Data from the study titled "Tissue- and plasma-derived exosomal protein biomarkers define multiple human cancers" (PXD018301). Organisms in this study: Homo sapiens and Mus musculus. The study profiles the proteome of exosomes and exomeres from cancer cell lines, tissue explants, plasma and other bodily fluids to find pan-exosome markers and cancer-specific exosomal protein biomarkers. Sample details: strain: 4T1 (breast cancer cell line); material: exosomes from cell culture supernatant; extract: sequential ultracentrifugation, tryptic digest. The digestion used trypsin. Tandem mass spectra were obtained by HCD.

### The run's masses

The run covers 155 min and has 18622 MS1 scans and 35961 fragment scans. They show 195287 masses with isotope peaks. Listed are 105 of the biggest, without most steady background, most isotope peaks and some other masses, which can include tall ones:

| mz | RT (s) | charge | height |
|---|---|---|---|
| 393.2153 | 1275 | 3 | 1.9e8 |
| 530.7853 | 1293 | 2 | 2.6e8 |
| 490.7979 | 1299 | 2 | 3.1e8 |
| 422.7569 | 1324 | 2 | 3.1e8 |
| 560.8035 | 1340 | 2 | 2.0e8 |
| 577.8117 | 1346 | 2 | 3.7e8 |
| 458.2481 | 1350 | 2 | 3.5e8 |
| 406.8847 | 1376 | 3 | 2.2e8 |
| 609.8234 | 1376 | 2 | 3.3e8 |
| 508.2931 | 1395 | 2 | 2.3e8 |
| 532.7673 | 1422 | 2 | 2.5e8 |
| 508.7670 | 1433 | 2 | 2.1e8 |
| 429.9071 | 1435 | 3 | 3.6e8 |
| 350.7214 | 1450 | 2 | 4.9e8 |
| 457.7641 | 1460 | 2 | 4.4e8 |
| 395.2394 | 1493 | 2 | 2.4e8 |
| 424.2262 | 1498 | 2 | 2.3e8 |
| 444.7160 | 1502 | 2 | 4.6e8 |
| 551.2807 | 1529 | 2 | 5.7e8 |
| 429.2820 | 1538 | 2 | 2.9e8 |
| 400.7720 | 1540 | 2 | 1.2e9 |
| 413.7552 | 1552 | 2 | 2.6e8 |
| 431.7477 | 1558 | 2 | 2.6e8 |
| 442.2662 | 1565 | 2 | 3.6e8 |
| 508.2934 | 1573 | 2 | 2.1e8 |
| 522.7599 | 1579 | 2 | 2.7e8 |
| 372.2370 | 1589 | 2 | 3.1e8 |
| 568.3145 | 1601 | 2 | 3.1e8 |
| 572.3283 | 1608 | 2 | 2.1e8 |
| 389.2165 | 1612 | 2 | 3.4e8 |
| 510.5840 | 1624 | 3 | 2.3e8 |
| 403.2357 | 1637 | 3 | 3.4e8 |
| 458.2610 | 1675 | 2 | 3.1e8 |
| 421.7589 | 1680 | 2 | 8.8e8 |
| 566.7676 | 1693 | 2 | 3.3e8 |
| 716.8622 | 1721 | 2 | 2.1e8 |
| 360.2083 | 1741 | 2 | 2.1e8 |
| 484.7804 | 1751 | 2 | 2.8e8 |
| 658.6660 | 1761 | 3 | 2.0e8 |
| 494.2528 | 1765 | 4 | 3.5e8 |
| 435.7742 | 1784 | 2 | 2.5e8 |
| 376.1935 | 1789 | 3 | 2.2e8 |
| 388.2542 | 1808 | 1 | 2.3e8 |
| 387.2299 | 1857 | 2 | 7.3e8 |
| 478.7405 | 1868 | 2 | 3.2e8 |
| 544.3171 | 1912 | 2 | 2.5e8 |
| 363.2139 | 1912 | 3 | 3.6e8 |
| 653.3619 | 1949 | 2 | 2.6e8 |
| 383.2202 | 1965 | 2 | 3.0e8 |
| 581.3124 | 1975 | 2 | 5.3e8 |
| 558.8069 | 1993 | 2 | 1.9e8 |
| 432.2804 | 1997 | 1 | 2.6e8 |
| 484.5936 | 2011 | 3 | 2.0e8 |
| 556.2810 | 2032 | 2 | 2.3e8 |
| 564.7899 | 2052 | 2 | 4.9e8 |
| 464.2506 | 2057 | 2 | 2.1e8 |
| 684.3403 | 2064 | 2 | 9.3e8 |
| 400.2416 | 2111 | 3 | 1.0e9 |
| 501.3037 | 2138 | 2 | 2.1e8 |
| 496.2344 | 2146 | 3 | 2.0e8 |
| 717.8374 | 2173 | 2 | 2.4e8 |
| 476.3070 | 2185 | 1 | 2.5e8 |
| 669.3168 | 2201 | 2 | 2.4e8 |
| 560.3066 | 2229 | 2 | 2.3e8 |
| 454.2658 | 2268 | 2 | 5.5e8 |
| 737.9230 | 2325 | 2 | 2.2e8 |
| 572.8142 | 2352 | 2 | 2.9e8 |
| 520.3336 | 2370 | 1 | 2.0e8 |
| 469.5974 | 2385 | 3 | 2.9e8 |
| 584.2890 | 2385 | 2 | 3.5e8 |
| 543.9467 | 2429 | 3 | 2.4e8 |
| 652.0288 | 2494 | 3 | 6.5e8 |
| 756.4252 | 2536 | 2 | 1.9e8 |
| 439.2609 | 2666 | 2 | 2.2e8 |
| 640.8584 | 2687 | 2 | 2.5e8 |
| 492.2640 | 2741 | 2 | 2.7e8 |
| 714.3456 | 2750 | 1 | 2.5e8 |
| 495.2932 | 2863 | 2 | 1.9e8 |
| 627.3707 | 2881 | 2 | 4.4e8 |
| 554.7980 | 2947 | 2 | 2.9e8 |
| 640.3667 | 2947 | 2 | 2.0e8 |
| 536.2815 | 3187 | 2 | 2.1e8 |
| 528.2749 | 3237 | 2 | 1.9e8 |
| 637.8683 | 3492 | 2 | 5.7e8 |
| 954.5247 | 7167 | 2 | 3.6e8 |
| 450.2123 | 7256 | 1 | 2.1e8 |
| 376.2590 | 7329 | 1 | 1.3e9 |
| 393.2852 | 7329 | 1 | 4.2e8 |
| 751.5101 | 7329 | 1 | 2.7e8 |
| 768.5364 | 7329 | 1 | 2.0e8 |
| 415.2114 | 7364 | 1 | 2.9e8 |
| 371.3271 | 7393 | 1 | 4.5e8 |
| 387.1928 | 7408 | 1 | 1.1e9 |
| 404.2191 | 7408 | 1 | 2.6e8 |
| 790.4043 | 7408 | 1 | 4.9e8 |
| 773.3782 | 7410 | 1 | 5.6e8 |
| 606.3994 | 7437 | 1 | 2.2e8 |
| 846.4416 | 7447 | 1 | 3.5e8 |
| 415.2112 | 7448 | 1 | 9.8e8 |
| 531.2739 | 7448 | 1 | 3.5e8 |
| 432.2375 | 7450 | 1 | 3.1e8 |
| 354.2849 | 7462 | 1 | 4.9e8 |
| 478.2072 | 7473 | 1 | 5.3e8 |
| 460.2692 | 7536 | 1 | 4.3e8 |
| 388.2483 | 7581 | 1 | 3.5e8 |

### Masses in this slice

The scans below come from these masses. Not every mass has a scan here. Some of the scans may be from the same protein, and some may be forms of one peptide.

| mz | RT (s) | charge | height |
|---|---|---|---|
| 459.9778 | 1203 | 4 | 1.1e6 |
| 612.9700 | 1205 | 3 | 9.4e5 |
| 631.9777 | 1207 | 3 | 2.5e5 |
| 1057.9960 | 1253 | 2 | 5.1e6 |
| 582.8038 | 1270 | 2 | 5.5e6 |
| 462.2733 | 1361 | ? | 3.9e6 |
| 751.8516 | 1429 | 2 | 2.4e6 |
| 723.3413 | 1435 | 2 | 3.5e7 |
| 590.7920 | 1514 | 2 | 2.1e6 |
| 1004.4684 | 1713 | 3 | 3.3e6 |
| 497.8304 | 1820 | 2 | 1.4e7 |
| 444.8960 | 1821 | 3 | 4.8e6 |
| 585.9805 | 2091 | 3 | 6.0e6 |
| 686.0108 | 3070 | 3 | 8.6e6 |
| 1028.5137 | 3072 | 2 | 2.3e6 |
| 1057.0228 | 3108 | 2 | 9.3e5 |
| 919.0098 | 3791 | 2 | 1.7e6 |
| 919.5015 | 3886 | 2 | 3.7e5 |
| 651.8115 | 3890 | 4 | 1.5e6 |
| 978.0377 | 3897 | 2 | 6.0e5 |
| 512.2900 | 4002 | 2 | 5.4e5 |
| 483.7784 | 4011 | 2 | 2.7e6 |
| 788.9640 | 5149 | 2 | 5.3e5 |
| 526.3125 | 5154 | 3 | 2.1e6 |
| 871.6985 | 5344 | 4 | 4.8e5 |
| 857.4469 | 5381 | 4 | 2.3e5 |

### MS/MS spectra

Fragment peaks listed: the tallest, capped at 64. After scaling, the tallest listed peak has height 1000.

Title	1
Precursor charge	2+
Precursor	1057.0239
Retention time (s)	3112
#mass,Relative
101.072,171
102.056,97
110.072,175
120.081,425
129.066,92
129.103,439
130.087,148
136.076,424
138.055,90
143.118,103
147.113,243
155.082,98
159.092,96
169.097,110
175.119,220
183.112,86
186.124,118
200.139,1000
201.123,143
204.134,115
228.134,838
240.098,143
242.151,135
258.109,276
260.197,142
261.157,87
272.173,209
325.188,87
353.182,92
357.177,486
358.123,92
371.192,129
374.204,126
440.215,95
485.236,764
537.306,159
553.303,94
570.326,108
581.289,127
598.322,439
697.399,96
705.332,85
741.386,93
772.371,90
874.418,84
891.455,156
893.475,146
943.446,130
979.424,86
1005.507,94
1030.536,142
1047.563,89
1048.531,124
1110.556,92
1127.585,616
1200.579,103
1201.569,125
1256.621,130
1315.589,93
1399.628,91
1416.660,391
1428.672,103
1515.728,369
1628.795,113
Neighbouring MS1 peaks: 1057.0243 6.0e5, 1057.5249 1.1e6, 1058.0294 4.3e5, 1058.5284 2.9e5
Best hit: (cam)-GLEQIVC(cam)EPHNEINYLK, 75%
Fragment annotation: y1+ (147.113), y2+ (260.197), y4+ (537.306), y7+ (893.475), y8+ (1030.536), y9+ (1127.585), y10+ (1256.621), y11+ (1416.660), y12+ (1515.728), b2+ (228.134), b3+ (357.177), b4+ (485.236), b5+ (598.322), y1-H2O+ (129.103), y1-NH3+ (130.087), y9-NH3+ (1110.556), y11-NH3+ (1399.628), b5-NH3+ (581.289), a2+ (200.139), a5+ (570.326), int(EQ-H2O) (240.098), int(QI) (242.151), int(EQ) (258.109), int(LEQ-H2O) (353.182), int(LEQ) (371.192), int(PHNEIN) (705.332), Imm-Q (101.072), Imm-E (102.056), Imm-H (110.072), Imm-Y (136.076)

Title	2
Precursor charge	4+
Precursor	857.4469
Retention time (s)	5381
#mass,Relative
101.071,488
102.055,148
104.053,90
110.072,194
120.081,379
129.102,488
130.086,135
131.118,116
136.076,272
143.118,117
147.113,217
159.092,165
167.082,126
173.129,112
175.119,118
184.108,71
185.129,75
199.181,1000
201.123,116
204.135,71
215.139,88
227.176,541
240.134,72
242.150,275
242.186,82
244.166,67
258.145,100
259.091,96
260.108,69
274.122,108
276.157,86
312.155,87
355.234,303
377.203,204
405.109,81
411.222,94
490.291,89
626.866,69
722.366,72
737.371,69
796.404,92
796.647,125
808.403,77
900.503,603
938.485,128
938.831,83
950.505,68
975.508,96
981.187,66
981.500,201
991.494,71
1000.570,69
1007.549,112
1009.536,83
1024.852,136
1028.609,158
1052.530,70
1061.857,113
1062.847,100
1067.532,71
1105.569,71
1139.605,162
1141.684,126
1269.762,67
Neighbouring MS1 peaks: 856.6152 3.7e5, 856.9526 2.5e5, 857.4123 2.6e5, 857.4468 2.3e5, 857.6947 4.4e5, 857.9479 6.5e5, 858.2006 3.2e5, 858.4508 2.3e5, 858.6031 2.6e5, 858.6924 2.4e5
Best hit: ILQMEEEYIHQLC(cam)EDIIQLKPDVVITEK, 90%
Fragment annotation: y1+ (147.113), y2+ (276.157), y3+ (377.203), y4+ (490.291), y8+ (900.503), y9+ (1028.609), y10+ (1141.684), y11+ (1269.762), y16++ (950.505), y19++ (1139.605), y25+++ (1024.852), y26+++ (1067.532), b2+ (227.176), b3+ (355.234), y1-H2O+ (129.102), y1-NH3+ (130.086), y2-H2O+ (258.145), y11-NH3++ (626.866), a2+ (199.181), int(IT) (215.139), int(LQ) (242.150), int(LK) (242.186), int(EE) (259.091), int(QM) (260.108), int(LC(cam)) (274.122), int(PDV) (312.155), int(C(cam)ED) (405.109), int(PDVV) (411.222), Imm-Q (101.071), Imm-E (102.055), Imm-M (104.053), Imm-H (110.072), Imm-Y (136.076)

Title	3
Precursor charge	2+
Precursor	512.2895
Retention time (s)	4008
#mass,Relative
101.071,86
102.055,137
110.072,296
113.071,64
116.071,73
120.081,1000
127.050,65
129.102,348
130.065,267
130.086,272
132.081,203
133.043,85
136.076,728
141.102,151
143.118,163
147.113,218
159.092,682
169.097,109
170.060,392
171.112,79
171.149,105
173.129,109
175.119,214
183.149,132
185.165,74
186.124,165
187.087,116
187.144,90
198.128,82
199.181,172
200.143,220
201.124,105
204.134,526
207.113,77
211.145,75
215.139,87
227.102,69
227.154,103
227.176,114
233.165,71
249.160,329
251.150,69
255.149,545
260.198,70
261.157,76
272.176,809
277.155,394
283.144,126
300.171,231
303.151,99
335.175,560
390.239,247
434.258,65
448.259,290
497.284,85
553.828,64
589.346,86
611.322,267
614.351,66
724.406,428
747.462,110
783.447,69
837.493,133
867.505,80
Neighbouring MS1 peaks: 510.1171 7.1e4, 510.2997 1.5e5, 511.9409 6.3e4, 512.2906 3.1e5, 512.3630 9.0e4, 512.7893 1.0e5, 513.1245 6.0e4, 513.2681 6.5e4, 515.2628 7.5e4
Best hit: WLLYLM(cam)K, 75%
Fragment annotation: y1+ (147.113), y2+ (335.175), y3+ (448.259), y4+ (611.322), y5+ (724.406), y6+ (837.493), b2+ (300.171), y1-H2O+ (129.102), y1-NH3+ (130.086), a2+ (272.176), int(LLY) (390.239), Imm-Y (136.076), Imm-W (159.092)

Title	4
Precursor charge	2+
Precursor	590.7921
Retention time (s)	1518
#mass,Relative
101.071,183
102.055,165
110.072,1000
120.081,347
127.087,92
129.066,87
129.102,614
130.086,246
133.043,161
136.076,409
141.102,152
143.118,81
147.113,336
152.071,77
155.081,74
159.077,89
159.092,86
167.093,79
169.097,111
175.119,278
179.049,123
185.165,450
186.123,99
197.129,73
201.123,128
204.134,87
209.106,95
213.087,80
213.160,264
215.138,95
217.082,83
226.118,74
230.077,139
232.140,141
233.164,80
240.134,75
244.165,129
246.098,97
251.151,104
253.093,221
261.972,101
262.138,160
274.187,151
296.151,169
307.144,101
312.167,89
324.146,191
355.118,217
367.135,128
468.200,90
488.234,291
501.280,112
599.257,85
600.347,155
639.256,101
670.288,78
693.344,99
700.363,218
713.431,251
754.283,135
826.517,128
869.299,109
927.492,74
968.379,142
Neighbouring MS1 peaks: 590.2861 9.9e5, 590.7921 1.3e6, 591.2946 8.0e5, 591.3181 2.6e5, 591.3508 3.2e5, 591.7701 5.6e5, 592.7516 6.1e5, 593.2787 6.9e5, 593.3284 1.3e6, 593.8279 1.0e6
Best hit: HWQLQPEDK, 98%
Fragment annotation: y1+ (147.113), y2+ (262.138), y4+ (488.234), b2+ (324.146), b5+ (693.344), y1-H2O+ (129.102), y1-NH3+ (130.086), a2+ (296.151), Imm-Q (101.071), Imm-E (102.055), Imm-H (110.072), Imm-W (159.092)

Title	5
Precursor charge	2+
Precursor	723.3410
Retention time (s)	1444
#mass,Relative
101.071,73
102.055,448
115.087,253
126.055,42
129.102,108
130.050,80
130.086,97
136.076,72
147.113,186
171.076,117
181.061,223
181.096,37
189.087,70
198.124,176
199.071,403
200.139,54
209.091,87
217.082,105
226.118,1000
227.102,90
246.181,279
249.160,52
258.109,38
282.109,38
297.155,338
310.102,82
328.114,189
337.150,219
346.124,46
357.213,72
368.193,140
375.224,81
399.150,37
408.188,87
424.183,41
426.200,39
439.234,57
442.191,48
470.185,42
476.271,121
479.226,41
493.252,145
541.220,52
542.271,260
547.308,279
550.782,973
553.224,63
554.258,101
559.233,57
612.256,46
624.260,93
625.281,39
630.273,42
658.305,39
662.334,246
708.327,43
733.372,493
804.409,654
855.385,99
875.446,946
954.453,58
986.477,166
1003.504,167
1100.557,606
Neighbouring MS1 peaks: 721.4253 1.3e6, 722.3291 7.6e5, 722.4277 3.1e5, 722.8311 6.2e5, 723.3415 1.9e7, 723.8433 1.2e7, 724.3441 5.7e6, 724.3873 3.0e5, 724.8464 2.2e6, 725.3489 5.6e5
Best hit: ESEPQAAADATEVK, 99%
Fragment annotation: y1+ (147.113), y2+ (246.181), y3+ (375.224), y4+ (476.271), y5+ (547.308), y6+ (662.334), y7+ (733.372), y8+ (804.409), y9+ (875.446), y10+ (1003.504), y11+ (1100.557), y11++ (550.782), b2+ (217.082), b3+ (346.124), y1-H2O+ (129.102), y1-NH3+ (130.086), y3-H2O+ (357.213), y10-NH3+ (986.477), y10-H2O++ (493.252), y11-NH3++ (542.271), b2-H2O+ (199.071), b3-H2O+ (328.114), b5-H2O+ (553.224), b6-H2O+ (624.260), a1+ (102.055), a2+ (189.087), int(PQ-CO) (198.124), int(EP-H2O) (209.091), int(PQ) (226.118), int(EP) (227.102), int(AAD) (258.109), int(PQA) (297.155), int(PQAA) (368.193), int(EPQA) (426.200), int(SEPQ) (442.191), int(PQAAAD) (554.258), Imm-Q (101.071)

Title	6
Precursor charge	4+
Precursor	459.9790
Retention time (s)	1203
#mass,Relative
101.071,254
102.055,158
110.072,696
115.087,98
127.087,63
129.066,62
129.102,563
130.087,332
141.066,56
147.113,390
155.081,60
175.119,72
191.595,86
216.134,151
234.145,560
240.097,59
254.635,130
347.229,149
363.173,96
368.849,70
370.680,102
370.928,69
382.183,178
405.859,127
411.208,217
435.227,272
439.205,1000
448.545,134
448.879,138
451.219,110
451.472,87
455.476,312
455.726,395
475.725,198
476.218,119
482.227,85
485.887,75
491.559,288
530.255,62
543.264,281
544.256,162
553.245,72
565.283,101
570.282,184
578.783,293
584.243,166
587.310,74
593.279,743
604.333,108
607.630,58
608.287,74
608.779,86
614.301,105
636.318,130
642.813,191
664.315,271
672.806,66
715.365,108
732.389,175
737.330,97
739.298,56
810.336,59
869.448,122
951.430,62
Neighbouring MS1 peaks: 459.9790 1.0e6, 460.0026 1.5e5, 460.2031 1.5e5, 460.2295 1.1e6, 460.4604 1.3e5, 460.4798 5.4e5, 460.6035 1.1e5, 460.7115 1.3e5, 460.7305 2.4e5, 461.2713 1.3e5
Best hit: QGGRGPGAASEHQQEISK, 99%
Fragment annotation: y1+ (147.113), y2+ (234.145), y3+ (347.229), y5+ (604.333), y6+ (732.389), y7+ (869.448), y7++ (435.227), y9++ (543.264), y10++ (578.783), y11++ (614.301), y12++ (642.813), y17+++ (570.282), y1-H2O+ (129.102), y1-NH3+ (130.087), y2-H2O+ (216.134), y5-NH3+ (587.310), y6-NH3+ (715.365), b4-NH3+ (382.183), b4-NH3++ (191.595), b5-NH3+ (439.205), b7-NH3+ (593.279), b8-NH3+ (664.315), b10-H2O++ (411.208), b11-NH3+ (951.430), b11-H2O++ (475.725), b11-NH3++ (476.218), b12-H2O++ (544.256), b13-H2O++ (608.287), b13-NH3++ (608.779), b14-NH3++ (672.806), b15-NH3++ (737.330), a1+ (101.071), precursor-H2O++++ (455.476), precursor-NH3++++ (455.726), int(GP-CO) (127.087), int(GA) (129.066), int(GP) (155.081), Imm-E (102.055), Imm-H (110.072)

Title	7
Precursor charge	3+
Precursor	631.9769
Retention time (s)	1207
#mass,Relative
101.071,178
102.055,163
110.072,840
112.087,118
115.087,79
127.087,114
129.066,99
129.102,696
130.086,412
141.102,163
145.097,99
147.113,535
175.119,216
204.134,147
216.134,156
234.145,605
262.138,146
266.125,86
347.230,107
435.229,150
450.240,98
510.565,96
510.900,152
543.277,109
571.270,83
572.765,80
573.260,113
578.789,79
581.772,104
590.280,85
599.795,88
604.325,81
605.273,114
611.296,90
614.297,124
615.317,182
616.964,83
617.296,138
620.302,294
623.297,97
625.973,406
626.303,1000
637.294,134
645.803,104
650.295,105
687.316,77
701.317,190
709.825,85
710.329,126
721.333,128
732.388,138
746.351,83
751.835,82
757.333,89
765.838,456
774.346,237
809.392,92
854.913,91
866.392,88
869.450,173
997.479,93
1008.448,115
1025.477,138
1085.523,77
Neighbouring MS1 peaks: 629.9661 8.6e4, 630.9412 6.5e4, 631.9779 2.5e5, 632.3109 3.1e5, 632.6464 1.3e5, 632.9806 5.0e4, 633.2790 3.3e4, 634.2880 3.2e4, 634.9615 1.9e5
Best hit: no reliable match

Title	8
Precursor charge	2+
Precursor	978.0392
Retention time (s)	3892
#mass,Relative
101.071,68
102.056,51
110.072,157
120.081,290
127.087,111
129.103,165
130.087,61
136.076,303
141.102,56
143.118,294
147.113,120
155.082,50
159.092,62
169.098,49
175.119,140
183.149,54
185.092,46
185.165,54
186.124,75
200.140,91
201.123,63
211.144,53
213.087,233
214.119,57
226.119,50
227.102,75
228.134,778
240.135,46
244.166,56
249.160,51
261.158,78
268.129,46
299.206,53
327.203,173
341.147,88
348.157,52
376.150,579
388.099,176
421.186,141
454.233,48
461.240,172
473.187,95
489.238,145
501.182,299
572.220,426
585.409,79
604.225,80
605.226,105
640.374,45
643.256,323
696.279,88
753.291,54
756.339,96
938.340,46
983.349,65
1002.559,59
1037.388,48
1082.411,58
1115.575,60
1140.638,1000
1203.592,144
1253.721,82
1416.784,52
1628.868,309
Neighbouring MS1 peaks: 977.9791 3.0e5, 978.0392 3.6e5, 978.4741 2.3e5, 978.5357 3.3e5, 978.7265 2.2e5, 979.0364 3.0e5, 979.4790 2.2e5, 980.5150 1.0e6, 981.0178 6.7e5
Best hit: (cam)-LGVPDYIPSQQDILLAR, 40%
Fragment annotation: y1+ (175.119), y5+ (585.409), y10+ (1140.638), y11+ (1253.721), y12+ (1416.784), y14+ (1628.868), b2+ (228.134), b3+ (327.203), a1+ (143.118), a2+ (200.140), a3+ (299.206), int(PDY) (376.150), int(YIPS) (461.240), int(PDYI) (489.238), Imm-Q (101.071), Imm-Y (136.076)

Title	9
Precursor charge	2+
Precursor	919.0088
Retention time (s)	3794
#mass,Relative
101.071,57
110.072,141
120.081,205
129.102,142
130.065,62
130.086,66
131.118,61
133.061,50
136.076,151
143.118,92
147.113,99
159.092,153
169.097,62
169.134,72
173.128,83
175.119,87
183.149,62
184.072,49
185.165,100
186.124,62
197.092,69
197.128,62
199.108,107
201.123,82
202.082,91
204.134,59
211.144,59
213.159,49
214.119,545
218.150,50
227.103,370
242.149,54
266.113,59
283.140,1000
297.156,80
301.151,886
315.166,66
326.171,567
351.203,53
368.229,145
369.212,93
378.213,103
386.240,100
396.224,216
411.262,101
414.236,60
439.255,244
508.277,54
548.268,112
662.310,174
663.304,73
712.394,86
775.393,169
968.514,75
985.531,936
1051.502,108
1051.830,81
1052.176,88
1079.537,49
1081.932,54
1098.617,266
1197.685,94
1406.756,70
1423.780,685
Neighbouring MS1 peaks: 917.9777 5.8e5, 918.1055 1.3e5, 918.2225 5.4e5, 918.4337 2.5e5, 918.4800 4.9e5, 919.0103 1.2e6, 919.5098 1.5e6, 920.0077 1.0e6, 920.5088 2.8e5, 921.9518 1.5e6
Best hit: VNSLPEVLPILNSNEAK, 99%
Fragment annotation: y1+ (147.113), y2+ (218.150), y5+ (548.268), y6+ (662.310), y7+ (775.393), y9+ (985.531), y10+ (1098.617), y11+ (1197.685), y13+ (1423.780), y13++ (712.394), b2+ (214.119), b3+ (301.151), b4+ (414.236), y1-H2O+ (129.102), y1-NH3+ (130.086), y2-NH3+ (201.123), y13-NH3+ (1406.756), b2-NH3+ (197.092), b3-H2O+ (283.140), b4-H2O+ (396.224), a2+ (186.124), a4+ (386.240), int(LP-CO) (183.149), int(NS-H2O) (184.072), int(VL-CO) (185.165), int(PE-CO) (199.108), int(NS) (202.082), int(LP) (211.144), int(VL) (213.159), int(PE) (227.103), int(NSL-H2O) (297.156), int(NSL) (315.166), int(PEV) (326.171), int(LPEV) (439.255)

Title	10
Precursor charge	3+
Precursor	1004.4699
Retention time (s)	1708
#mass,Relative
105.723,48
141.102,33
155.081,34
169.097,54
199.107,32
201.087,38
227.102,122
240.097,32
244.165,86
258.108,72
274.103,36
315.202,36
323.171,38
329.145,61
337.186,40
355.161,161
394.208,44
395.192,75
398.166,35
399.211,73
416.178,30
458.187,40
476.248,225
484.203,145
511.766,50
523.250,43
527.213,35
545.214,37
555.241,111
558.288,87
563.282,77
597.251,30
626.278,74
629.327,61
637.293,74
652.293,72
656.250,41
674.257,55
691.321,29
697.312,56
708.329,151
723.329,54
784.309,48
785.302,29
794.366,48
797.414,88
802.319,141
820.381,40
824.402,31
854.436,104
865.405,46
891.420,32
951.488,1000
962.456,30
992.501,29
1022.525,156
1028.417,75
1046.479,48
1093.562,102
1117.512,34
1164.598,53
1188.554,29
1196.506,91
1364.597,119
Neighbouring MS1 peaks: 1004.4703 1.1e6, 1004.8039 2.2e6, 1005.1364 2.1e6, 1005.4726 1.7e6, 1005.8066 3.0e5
Best hit: SEGAAEEQPEPAPAPEQEAAAPGPAAGGEAPK, 99%
Fragment annotation: y2+ (244.165), y3+ (315.202), y6+ (558.288), y7+ (629.327), y9+ (797.414), y9++ (399.211), y10+ (854.436), y11+ (951.488), y11++ (476.248), y12+ (1022.525), y12++ (511.766), y13+ (1093.562), y14+ (1164.598), y18++ (824.402), b3+ (274.103), b5+ (416.178), b6+ (545.214), b7+ (674.257), b8+ (802.319), b10+ (1028.417), b12+ (1196.506), b14+ (1364.597), b5-H2O+ (398.166), b6-H2O+ (527.213), b7-H2O+ (656.250), b8-H2O+ (784.309), int(PA-CO) (141.102), int(PG) (155.081), int(PA) (169.097), int(PE-CO) (199.107), int(AE) (201.087), int(PE) (227.102), int(EQ-H2O) (240.097), int(EQ) (258.108), int(APGP) (323.171), int(QEA) (329.145), int(PAPA) (337.186), int(EQP) (355.161), int(PGPAA) (394.208), int(PEPA) (395.192), int(AEEQ) (458.187), int(EEQP) (484.203), int(PAPEQ) (523.250), int(PEQEA) (555.241), int(PEPAPA) (563.282), int(PEQEAA) (626.278), int(PAPEQE) (652.293)

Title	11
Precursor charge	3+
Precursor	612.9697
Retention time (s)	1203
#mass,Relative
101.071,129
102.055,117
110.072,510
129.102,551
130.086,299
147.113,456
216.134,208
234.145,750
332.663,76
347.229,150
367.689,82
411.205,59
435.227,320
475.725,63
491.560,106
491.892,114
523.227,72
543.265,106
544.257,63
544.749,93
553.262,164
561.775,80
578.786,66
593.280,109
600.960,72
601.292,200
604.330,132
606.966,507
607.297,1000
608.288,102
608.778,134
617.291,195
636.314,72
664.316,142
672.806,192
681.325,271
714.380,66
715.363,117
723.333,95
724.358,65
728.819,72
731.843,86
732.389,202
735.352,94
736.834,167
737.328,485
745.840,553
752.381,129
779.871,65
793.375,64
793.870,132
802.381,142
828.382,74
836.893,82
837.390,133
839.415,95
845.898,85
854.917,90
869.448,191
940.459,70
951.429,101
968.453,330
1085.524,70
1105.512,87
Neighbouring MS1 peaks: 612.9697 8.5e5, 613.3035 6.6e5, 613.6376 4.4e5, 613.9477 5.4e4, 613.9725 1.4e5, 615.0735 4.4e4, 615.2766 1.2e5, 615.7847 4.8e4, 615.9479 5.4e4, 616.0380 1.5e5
The same neutral mass as scan 6, at another charge and at about the same time. Shared peaks include that scan's y2+, y3+, y5+, y6+, y7+, y7++, y9++ and y10++.
Best hit: QGGRGPGAASEHQQEISK, 99%
Fragment annotation: y1+ (147.113), y2+ (234.145), y3+ (347.229), y5+ (604.330), y6+ (732.389), y7+ (869.448), y7++ (435.227), y9+ (1085.524), y9++ (543.265), y10++ (578.786), y17++ (854.917), b9+ (752.381), b10+ (839.415), b11+ (968.453), b12+ (1105.512), b12++ (553.262), b13++ (617.291), b14++ (681.325), b15++ (745.840), b16++ (802.381), b17++ (845.898), y1-H2O+ (129.102), y1-NH3+ (130.086), y2-H2O+ (216.134), y6-H2O+ (714.380), y6-NH3+ (715.363), b7-NH3+ (593.280), b8-NH3+ (664.316), b8-NH3++ (332.663), b9-NH3+ (735.352), b9-H2O++ (367.689), b10-H2O++ (411.205), b11-NH3+ (951.429), b11-H2O++ (475.725), b12-H2O++ (544.257), b12-NH3++ (544.749), b13-H2O++ (608.288), b13-NH3++ (608.778), b14-NH3++ (672.806), b15-H2O++ (736.834), b15-NH3++ (737.328), b16-H2O++ (793.375), b16-NH3++ (793.870), b17-H2O++ (836.893), b17-NH3++ (837.390), a1+ (101.071), a11+ (940.459), precursor-H2O+++ (606.966), precursor-NH3+++ (607.297), int(EHQQ) (523.227), Imm-E (102.055), Imm-H (110.072)

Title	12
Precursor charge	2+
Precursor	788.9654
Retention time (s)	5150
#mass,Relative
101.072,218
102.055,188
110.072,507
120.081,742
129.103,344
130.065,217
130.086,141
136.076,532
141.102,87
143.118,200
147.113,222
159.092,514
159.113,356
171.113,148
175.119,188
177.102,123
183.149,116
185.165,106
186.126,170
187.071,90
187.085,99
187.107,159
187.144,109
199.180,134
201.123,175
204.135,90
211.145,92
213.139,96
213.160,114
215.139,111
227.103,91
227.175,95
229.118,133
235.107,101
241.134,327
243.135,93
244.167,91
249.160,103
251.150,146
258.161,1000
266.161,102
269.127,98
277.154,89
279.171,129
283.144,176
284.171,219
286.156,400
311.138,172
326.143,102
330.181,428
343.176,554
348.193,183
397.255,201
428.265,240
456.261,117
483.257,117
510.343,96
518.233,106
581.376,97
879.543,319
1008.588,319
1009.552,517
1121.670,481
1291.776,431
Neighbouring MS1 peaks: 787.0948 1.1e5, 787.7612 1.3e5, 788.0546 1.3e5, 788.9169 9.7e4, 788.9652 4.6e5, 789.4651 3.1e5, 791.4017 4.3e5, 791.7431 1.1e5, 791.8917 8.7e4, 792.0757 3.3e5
Best hit: WVGILEGLQAILHK, 99%
Fragment annotation: y1+ (147.113), y2+ (284.171), y3+ (397.255), y4+ (510.343), y5+ (581.376), y8+ (879.543), y9+ (1008.588), y10+ (1121.670), y12+ (1291.776), b2+ (286.156), b3+ (343.176), b4+ (456.261), y1-H2O+ (129.103), y1-NH3+ (130.086), y2-H2O+ (266.161), a2+ (258.161), a4+ (428.265), Imm-Q (101.072), Imm-E (102.055), Imm-H (110.072), Imm-W (159.092)

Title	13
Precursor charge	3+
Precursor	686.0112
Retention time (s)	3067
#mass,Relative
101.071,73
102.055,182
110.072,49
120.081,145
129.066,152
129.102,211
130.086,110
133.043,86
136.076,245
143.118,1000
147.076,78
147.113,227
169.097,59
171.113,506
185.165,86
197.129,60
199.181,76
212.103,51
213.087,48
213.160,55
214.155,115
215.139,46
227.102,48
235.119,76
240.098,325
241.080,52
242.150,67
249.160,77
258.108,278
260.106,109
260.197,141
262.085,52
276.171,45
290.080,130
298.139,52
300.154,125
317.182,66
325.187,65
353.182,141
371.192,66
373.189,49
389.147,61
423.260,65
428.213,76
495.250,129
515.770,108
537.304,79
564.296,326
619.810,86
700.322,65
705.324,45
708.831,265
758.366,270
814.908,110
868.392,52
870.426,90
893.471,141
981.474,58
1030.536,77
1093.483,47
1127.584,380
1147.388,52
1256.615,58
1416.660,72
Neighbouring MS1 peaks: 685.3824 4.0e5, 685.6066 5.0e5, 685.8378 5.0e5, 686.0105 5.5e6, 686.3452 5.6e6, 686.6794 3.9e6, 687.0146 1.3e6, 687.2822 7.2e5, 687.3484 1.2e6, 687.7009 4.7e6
Best hit: GLEQIVC(cam)EPHNEINYLK, 99%
Fragment annotation: y1+ (147.113), y2+ (260.197), y3+ (423.260), y4+ (537.304), y7+ (893.471), y8+ (1030.536), y8++ (515.770), y9+ (1127.584), y9++ (564.296), y10+ (1256.615), y11+ (1416.660), y11++ (708.831), y12++ (758.366), y13++ (814.908), b2+ (171.113), b3+ (300.154), b4+ (428.213), y1-H2O+ (129.102), y1-NH3+ (130.086), y5-NH3++ (317.182), y10-H2O++ (619.810), y11-NH3++ (700.322), y14-NH3++ (870.426), a2+ (143.118), int(IV-CO) (185.165), int(IV) (213.160), int(QI-CO) (214.155), int(EP) (227.102), int(PH) (235.119), int(EQ-H2O) (240.098), int(QI) (242.150), int(EQ) (258.108), int(VC(cam)) (260.106), int(C(cam)E-CO) (262.085), int(C(cam)E) (290.080), int(LEQ-H2O) (353.182), int(LEQ) (371.192), int(IVC(cam)) (373.189), int(VC(cam)E) (389.147), Imm-Q (101.071), Imm-E (102.055), Imm-H (110.072), Imm-C(cam) (133.043), Imm-Y (136.076)

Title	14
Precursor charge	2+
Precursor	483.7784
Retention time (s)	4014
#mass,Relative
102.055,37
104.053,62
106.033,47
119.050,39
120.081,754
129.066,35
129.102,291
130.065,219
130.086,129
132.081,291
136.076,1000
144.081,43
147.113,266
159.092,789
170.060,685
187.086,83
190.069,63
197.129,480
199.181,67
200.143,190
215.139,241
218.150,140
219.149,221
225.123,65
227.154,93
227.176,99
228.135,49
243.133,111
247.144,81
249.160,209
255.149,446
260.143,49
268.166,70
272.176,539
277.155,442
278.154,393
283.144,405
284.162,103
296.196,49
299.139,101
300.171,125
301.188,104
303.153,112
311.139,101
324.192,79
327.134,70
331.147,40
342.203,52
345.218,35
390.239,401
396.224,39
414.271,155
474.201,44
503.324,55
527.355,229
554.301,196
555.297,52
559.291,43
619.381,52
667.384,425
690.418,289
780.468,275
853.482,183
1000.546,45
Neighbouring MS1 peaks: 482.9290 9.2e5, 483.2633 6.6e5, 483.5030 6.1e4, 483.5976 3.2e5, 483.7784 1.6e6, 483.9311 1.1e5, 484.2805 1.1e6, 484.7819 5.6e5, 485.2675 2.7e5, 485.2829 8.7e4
Best hit: WLLYLMK, 99%
Fragment annotation: y1+ (147.113), y2+ (278.154), y4+ (554.301), y5+ (667.384), y6+ (780.468), b2+ (300.171), y1-H2O+ (129.102), y1-NH3+ (130.086), y2-H2O+ (260.143), a2+ (272.176), int(LLY) (390.239), int(LLYL) (503.324), Imm-M (104.053), Imm-Y (136.076), Imm-W (159.092)

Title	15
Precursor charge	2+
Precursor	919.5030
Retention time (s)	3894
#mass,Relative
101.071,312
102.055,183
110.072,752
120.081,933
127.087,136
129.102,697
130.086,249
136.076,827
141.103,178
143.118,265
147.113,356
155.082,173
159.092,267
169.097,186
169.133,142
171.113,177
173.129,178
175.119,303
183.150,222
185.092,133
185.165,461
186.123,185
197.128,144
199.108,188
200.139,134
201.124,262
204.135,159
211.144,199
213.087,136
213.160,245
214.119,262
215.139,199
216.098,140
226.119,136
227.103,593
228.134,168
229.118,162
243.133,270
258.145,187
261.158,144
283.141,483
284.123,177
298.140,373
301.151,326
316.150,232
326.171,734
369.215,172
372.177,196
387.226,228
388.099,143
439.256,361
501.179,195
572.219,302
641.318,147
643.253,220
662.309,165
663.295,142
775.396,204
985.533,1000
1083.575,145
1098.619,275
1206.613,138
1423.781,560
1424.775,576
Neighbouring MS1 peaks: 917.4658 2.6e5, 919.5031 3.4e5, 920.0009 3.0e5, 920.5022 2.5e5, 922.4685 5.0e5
Best hit: VNSLPEVLPILNSNEAK selected as M+1, 35%
Fragment annotation: y1+ (147.113), y6+ (662.309), y7+ (775.396), y9+ (985.533), y10+ (1098.619), y13+ (1423.781), b2+ (214.119), b3+ (301.151), y1-H2O+ (129.102), y1-NH3+ (130.086), y2-H2O+ (200.139), y2-NH3+ (201.124), b3-H2O+ (283.141), b3-NH3+ (284.123), a2+ (186.123), int(PEV) (326.171), int(LPEV) (439.256), Imm-E (102.055), y13+ iso1 (1424.775)

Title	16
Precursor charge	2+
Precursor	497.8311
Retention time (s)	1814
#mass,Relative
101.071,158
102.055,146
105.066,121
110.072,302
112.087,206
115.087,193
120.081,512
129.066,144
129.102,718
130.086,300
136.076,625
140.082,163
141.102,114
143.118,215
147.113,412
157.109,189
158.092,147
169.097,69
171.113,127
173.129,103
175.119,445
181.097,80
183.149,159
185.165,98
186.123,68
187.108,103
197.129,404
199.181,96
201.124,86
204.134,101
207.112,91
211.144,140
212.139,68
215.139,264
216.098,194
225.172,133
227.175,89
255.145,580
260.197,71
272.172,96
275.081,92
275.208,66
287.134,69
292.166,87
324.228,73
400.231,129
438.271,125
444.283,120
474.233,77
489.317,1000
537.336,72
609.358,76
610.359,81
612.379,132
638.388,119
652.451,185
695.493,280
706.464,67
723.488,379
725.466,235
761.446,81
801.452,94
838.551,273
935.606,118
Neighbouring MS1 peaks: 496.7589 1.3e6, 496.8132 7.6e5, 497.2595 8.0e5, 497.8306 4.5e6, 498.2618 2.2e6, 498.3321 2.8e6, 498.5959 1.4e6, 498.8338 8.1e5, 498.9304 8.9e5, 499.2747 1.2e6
Best hit: RLLLVGAPR, 99%
Fragment annotation: y1+ (175.119), y2+ (272.172), y4+ (400.231), y6+ (612.379), y7+ (725.466), y8+ (838.551), b6+ (652.451), b7+ (723.488), y1-H2O+ (157.109), y1-NH3+ (158.092), y2-NH3+ (255.145), b7-NH3+ (706.464), a7+ (695.493), precursor-NH3++ (489.317), Imm-R-NH3 (112.087)

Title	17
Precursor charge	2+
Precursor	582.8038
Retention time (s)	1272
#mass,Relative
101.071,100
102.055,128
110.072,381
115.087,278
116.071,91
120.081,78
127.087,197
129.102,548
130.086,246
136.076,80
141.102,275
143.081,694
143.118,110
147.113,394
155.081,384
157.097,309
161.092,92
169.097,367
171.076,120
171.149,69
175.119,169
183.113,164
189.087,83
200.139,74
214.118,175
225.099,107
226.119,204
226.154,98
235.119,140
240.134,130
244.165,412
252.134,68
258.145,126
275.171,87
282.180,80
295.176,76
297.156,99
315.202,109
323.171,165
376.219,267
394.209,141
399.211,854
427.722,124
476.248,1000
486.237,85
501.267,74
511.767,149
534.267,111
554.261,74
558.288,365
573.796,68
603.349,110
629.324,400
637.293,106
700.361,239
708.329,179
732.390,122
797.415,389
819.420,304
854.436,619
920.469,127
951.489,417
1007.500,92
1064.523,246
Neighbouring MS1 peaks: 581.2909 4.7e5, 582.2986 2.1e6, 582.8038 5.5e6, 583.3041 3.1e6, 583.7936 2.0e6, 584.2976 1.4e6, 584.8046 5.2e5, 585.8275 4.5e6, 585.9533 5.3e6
Against scan 10, the neutral mass is about 1846.79 Da lighter. The peaks in common include scan 10's y6+, y7+, y9+, y9++, y10+, y11+, y11++ and y12++.
Best hit: AAAPGPAAGGEAPK, 99%
Fragment annotation: y1+ (147.113), y2+ (244.165), y3+ (315.202), y5+ (501.267), y6+ (558.288), y7+ (629.324), y8+ (700.361), y9+ (797.415), y9++ (399.211), y10+ (854.436), y10++ (427.722), y11+ (951.489), y11++ (476.248), y12++ (511.767), b2+ (143.081), b3+ (214.118), y1-H2O+ (129.102), y1-NH3+ (130.086), y2-H2O+ (226.154), a2+ (115.087), precursor-H2O++ (573.796), int(PG-CO) (127.087), int(AP-CO) (141.102), int(PG) (155.081), int(AP) (169.097), int(APG) (226.119), int(AAP) (240.134), int(PGP) (252.134), int(AAPG) (297.156), int(APGP) (323.171), int(PGPAA) (394.209), Imm-E (102.055)

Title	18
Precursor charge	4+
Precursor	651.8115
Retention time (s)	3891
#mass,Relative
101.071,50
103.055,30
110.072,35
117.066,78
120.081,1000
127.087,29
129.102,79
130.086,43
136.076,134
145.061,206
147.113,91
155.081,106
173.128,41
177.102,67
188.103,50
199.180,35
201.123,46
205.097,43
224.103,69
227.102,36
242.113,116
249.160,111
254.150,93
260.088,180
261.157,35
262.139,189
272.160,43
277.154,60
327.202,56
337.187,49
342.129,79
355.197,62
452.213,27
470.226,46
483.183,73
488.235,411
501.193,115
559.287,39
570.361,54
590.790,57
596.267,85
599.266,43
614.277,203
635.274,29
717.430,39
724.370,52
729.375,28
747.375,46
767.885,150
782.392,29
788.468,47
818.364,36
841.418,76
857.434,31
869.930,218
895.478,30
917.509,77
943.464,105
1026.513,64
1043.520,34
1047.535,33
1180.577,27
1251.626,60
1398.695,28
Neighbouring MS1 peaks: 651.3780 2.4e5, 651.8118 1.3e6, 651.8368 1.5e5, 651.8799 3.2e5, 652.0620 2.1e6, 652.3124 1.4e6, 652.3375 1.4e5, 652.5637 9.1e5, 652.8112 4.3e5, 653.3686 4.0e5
Best hit: not identified

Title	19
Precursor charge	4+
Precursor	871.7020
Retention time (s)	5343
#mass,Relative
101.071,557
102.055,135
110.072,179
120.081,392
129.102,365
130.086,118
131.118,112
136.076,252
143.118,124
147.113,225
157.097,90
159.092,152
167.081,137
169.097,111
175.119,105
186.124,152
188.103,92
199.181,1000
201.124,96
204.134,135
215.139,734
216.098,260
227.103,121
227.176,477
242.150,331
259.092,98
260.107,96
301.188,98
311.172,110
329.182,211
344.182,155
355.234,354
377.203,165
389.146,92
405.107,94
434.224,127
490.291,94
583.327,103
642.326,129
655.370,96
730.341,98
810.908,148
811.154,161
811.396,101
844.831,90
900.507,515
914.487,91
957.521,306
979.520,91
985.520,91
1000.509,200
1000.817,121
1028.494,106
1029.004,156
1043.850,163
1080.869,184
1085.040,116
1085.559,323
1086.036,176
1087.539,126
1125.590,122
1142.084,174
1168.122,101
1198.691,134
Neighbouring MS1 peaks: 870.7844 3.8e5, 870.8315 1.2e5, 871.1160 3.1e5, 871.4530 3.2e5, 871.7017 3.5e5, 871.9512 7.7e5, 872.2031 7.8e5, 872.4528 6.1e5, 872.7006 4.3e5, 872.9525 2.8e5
Best hit: ILQMEEEYIHQLC(cam)EDIIQLK(cam)PDVVITEK, 25% or ILQMEEEYIH(cam)QLC(cam)EDIIQLKPDVVITEK, 5%
The doubt is over which residue is modified.
Fragment annotation (best match): y1+ (147.113), y3+ (377.203), y4+ (490.291), y8+ (900.507), y19++ (1168.122), y25+++ (1043.850), b2+ (227.176), b3+ (355.234), y1-H2O+ (129.102), y1-NH3+ (130.086), y11-NH3++ (655.370), a2+ (199.181), int(ITE) (344.182), int(QME) (389.146), int(C(cam)ED) (405.107), Imm-Q (101.071), Imm-E (102.055), Imm-H (110.072), Imm-Y (136.076)

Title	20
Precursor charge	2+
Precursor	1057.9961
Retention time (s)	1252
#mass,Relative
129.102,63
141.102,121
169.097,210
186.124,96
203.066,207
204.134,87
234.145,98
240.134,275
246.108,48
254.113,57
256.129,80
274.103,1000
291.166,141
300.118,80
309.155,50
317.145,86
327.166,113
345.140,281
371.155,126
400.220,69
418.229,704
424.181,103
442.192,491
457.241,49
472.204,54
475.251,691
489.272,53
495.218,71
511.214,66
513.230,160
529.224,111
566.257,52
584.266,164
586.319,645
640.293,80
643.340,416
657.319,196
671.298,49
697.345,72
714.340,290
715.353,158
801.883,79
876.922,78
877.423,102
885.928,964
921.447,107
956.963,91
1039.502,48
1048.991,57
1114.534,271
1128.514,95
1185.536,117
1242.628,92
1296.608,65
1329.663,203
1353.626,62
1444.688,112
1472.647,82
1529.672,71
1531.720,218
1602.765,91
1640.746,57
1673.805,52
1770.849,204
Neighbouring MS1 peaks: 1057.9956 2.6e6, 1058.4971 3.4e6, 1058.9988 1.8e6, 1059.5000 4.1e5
Best hit: no peptide assigned

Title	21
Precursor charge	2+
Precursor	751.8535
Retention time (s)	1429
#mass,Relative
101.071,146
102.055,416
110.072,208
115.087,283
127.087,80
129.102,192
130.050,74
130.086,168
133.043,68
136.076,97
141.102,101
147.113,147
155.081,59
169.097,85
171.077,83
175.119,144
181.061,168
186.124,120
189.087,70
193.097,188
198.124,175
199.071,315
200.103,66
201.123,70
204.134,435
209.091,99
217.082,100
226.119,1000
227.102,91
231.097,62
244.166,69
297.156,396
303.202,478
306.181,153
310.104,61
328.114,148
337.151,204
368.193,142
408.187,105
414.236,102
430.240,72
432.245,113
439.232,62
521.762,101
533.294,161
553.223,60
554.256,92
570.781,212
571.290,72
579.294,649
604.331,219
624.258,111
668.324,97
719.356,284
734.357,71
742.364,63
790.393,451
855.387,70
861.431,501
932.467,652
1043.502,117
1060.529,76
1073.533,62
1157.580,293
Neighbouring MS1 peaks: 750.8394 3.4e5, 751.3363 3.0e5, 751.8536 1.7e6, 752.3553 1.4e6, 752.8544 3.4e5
Best hit: ESEPQAAADATE(cam)VK, 30% or ESEPQAAADATEVK(cam), 20%
The doubt is over which residue is modified.
Fragment annotation (best match): y1+ (147.113), y3+ (432.245), y4+ (533.294), y5+ (604.331), y6+ (719.356), y7+ (790.393), y8+ (861.431), y9+ (932.467), y10+ (1060.529), y11+ (1157.580), y11++ (579.294), b2+ (217.082), y1-H2O+ (129.102), y1-NH3+ (130.086), y3-H2O+ (414.236), y10-NH3+ (1043.502), y10-H2O++ (521.762), y11-NH3++ (570.781), b2-H2O+ (199.071), b3-H2O+ (328.114), b5-H2O+ (553.223), b6-H2O+ (624.258), a1+ (102.055), a2+ (189.087), int(PQ-CO) (198.124), int(QA) (200.103), int(EP-H2O) (209.091), int(PQ) (226.119), int(EP) (227.102), int(PQA) (297.156), int(PQAA) (368.193), int(PQAAA) (439.232), int(PQAAAD) (554.256), Imm-Q (101.071)

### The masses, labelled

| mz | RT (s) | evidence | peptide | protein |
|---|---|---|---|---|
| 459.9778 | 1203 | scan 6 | QGGRGPGAASEHQQEISK | Cdc42bpb |
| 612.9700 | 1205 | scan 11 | QGGRGPGAASEHQQEISK | Cdc42bpb |
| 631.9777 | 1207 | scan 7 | unknown | - |
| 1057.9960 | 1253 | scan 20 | unknown | - |
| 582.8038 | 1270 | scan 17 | AAAPGPAAGGEAPK | Basp1 |
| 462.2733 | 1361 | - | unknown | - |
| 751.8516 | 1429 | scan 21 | ESEPQAAADATE(cam)VK (only a guess) | Basp1, if the peptide is right |
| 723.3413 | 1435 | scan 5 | ESEPQAAADATEVK | Basp1 |
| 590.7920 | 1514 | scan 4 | HWQLQPEDK | Itga6 |
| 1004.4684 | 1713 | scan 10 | SEGAAEEQPEPAPAPEQEAAAPGPAAGGEAPK | Basp1 |
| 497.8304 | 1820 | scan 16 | RLLLVGAPR | Itga6 |
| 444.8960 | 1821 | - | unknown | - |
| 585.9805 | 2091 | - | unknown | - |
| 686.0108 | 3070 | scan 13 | GLEQIVC(cam)EPHNEINYLK | Itga6 |
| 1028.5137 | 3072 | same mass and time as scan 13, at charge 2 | GLEQIVC(cam)EPHNEINYLK | Itga6 |
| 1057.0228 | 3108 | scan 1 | (cam)-GLEQIVC(cam)EPHNEINYLK (uncertain) | Itga6, if the peptide is right |
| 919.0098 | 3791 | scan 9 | VNSLPEVLPILNSNEAK | Itga6 |
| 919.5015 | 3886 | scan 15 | VNSLPEVLPILNSNEAK selected as M+1 (only a guess) | Itga6, if the peptide is right |
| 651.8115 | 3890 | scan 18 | unknown | - |
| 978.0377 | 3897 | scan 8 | (cam)-LGVPDYIPSQQDILLAR (only a guess) | Gna13, if the peptide is right |
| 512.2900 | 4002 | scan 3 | WLLYLM(cam)K (uncertain) | Itga6, if the peptide is right |
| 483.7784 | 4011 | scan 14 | WLLYLMK | Itga6 |
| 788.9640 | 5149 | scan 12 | WVGILEGLQAILHK | Cdc42bpb |
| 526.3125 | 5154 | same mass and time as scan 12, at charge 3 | WVGILEGLQAILHK | Cdc42bpb |
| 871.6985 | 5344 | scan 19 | ILQMEEEYIHQLC(cam)EDIIQLK(cam)PDVVITEK (only a guess) | Cct3, if the peptide is right |
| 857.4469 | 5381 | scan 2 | ILQMEEEYIHQLC(cam)EDIIQLKPDVVITEK | Cct3 |

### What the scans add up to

- Scans 4, 9, 13, 14 and 16: 5 peptides of Integrin alpha-6 (Itga6, Q61739). These scans cover residues 51-68, 597-613, 864-870 and 875-891 of its 1091 residues. Scans 1, 3 and 15 may belong here too.
- Scans 5, 10 and 17: 3 peptides of Brain acid soluble protein 1 (Basp1, Q91XV3). These scans cover residues 39-52 and 92-123 of its 226 residues. Scan 21 may belong here too.
- Scans 6, 11 and 12: 2 peptides of Serine/threonine-protein kinase MRCK beta (Cdc42bpb, Q7TT50). These scans cover residues 668-685 and 1206-1219 of its 1713 residues.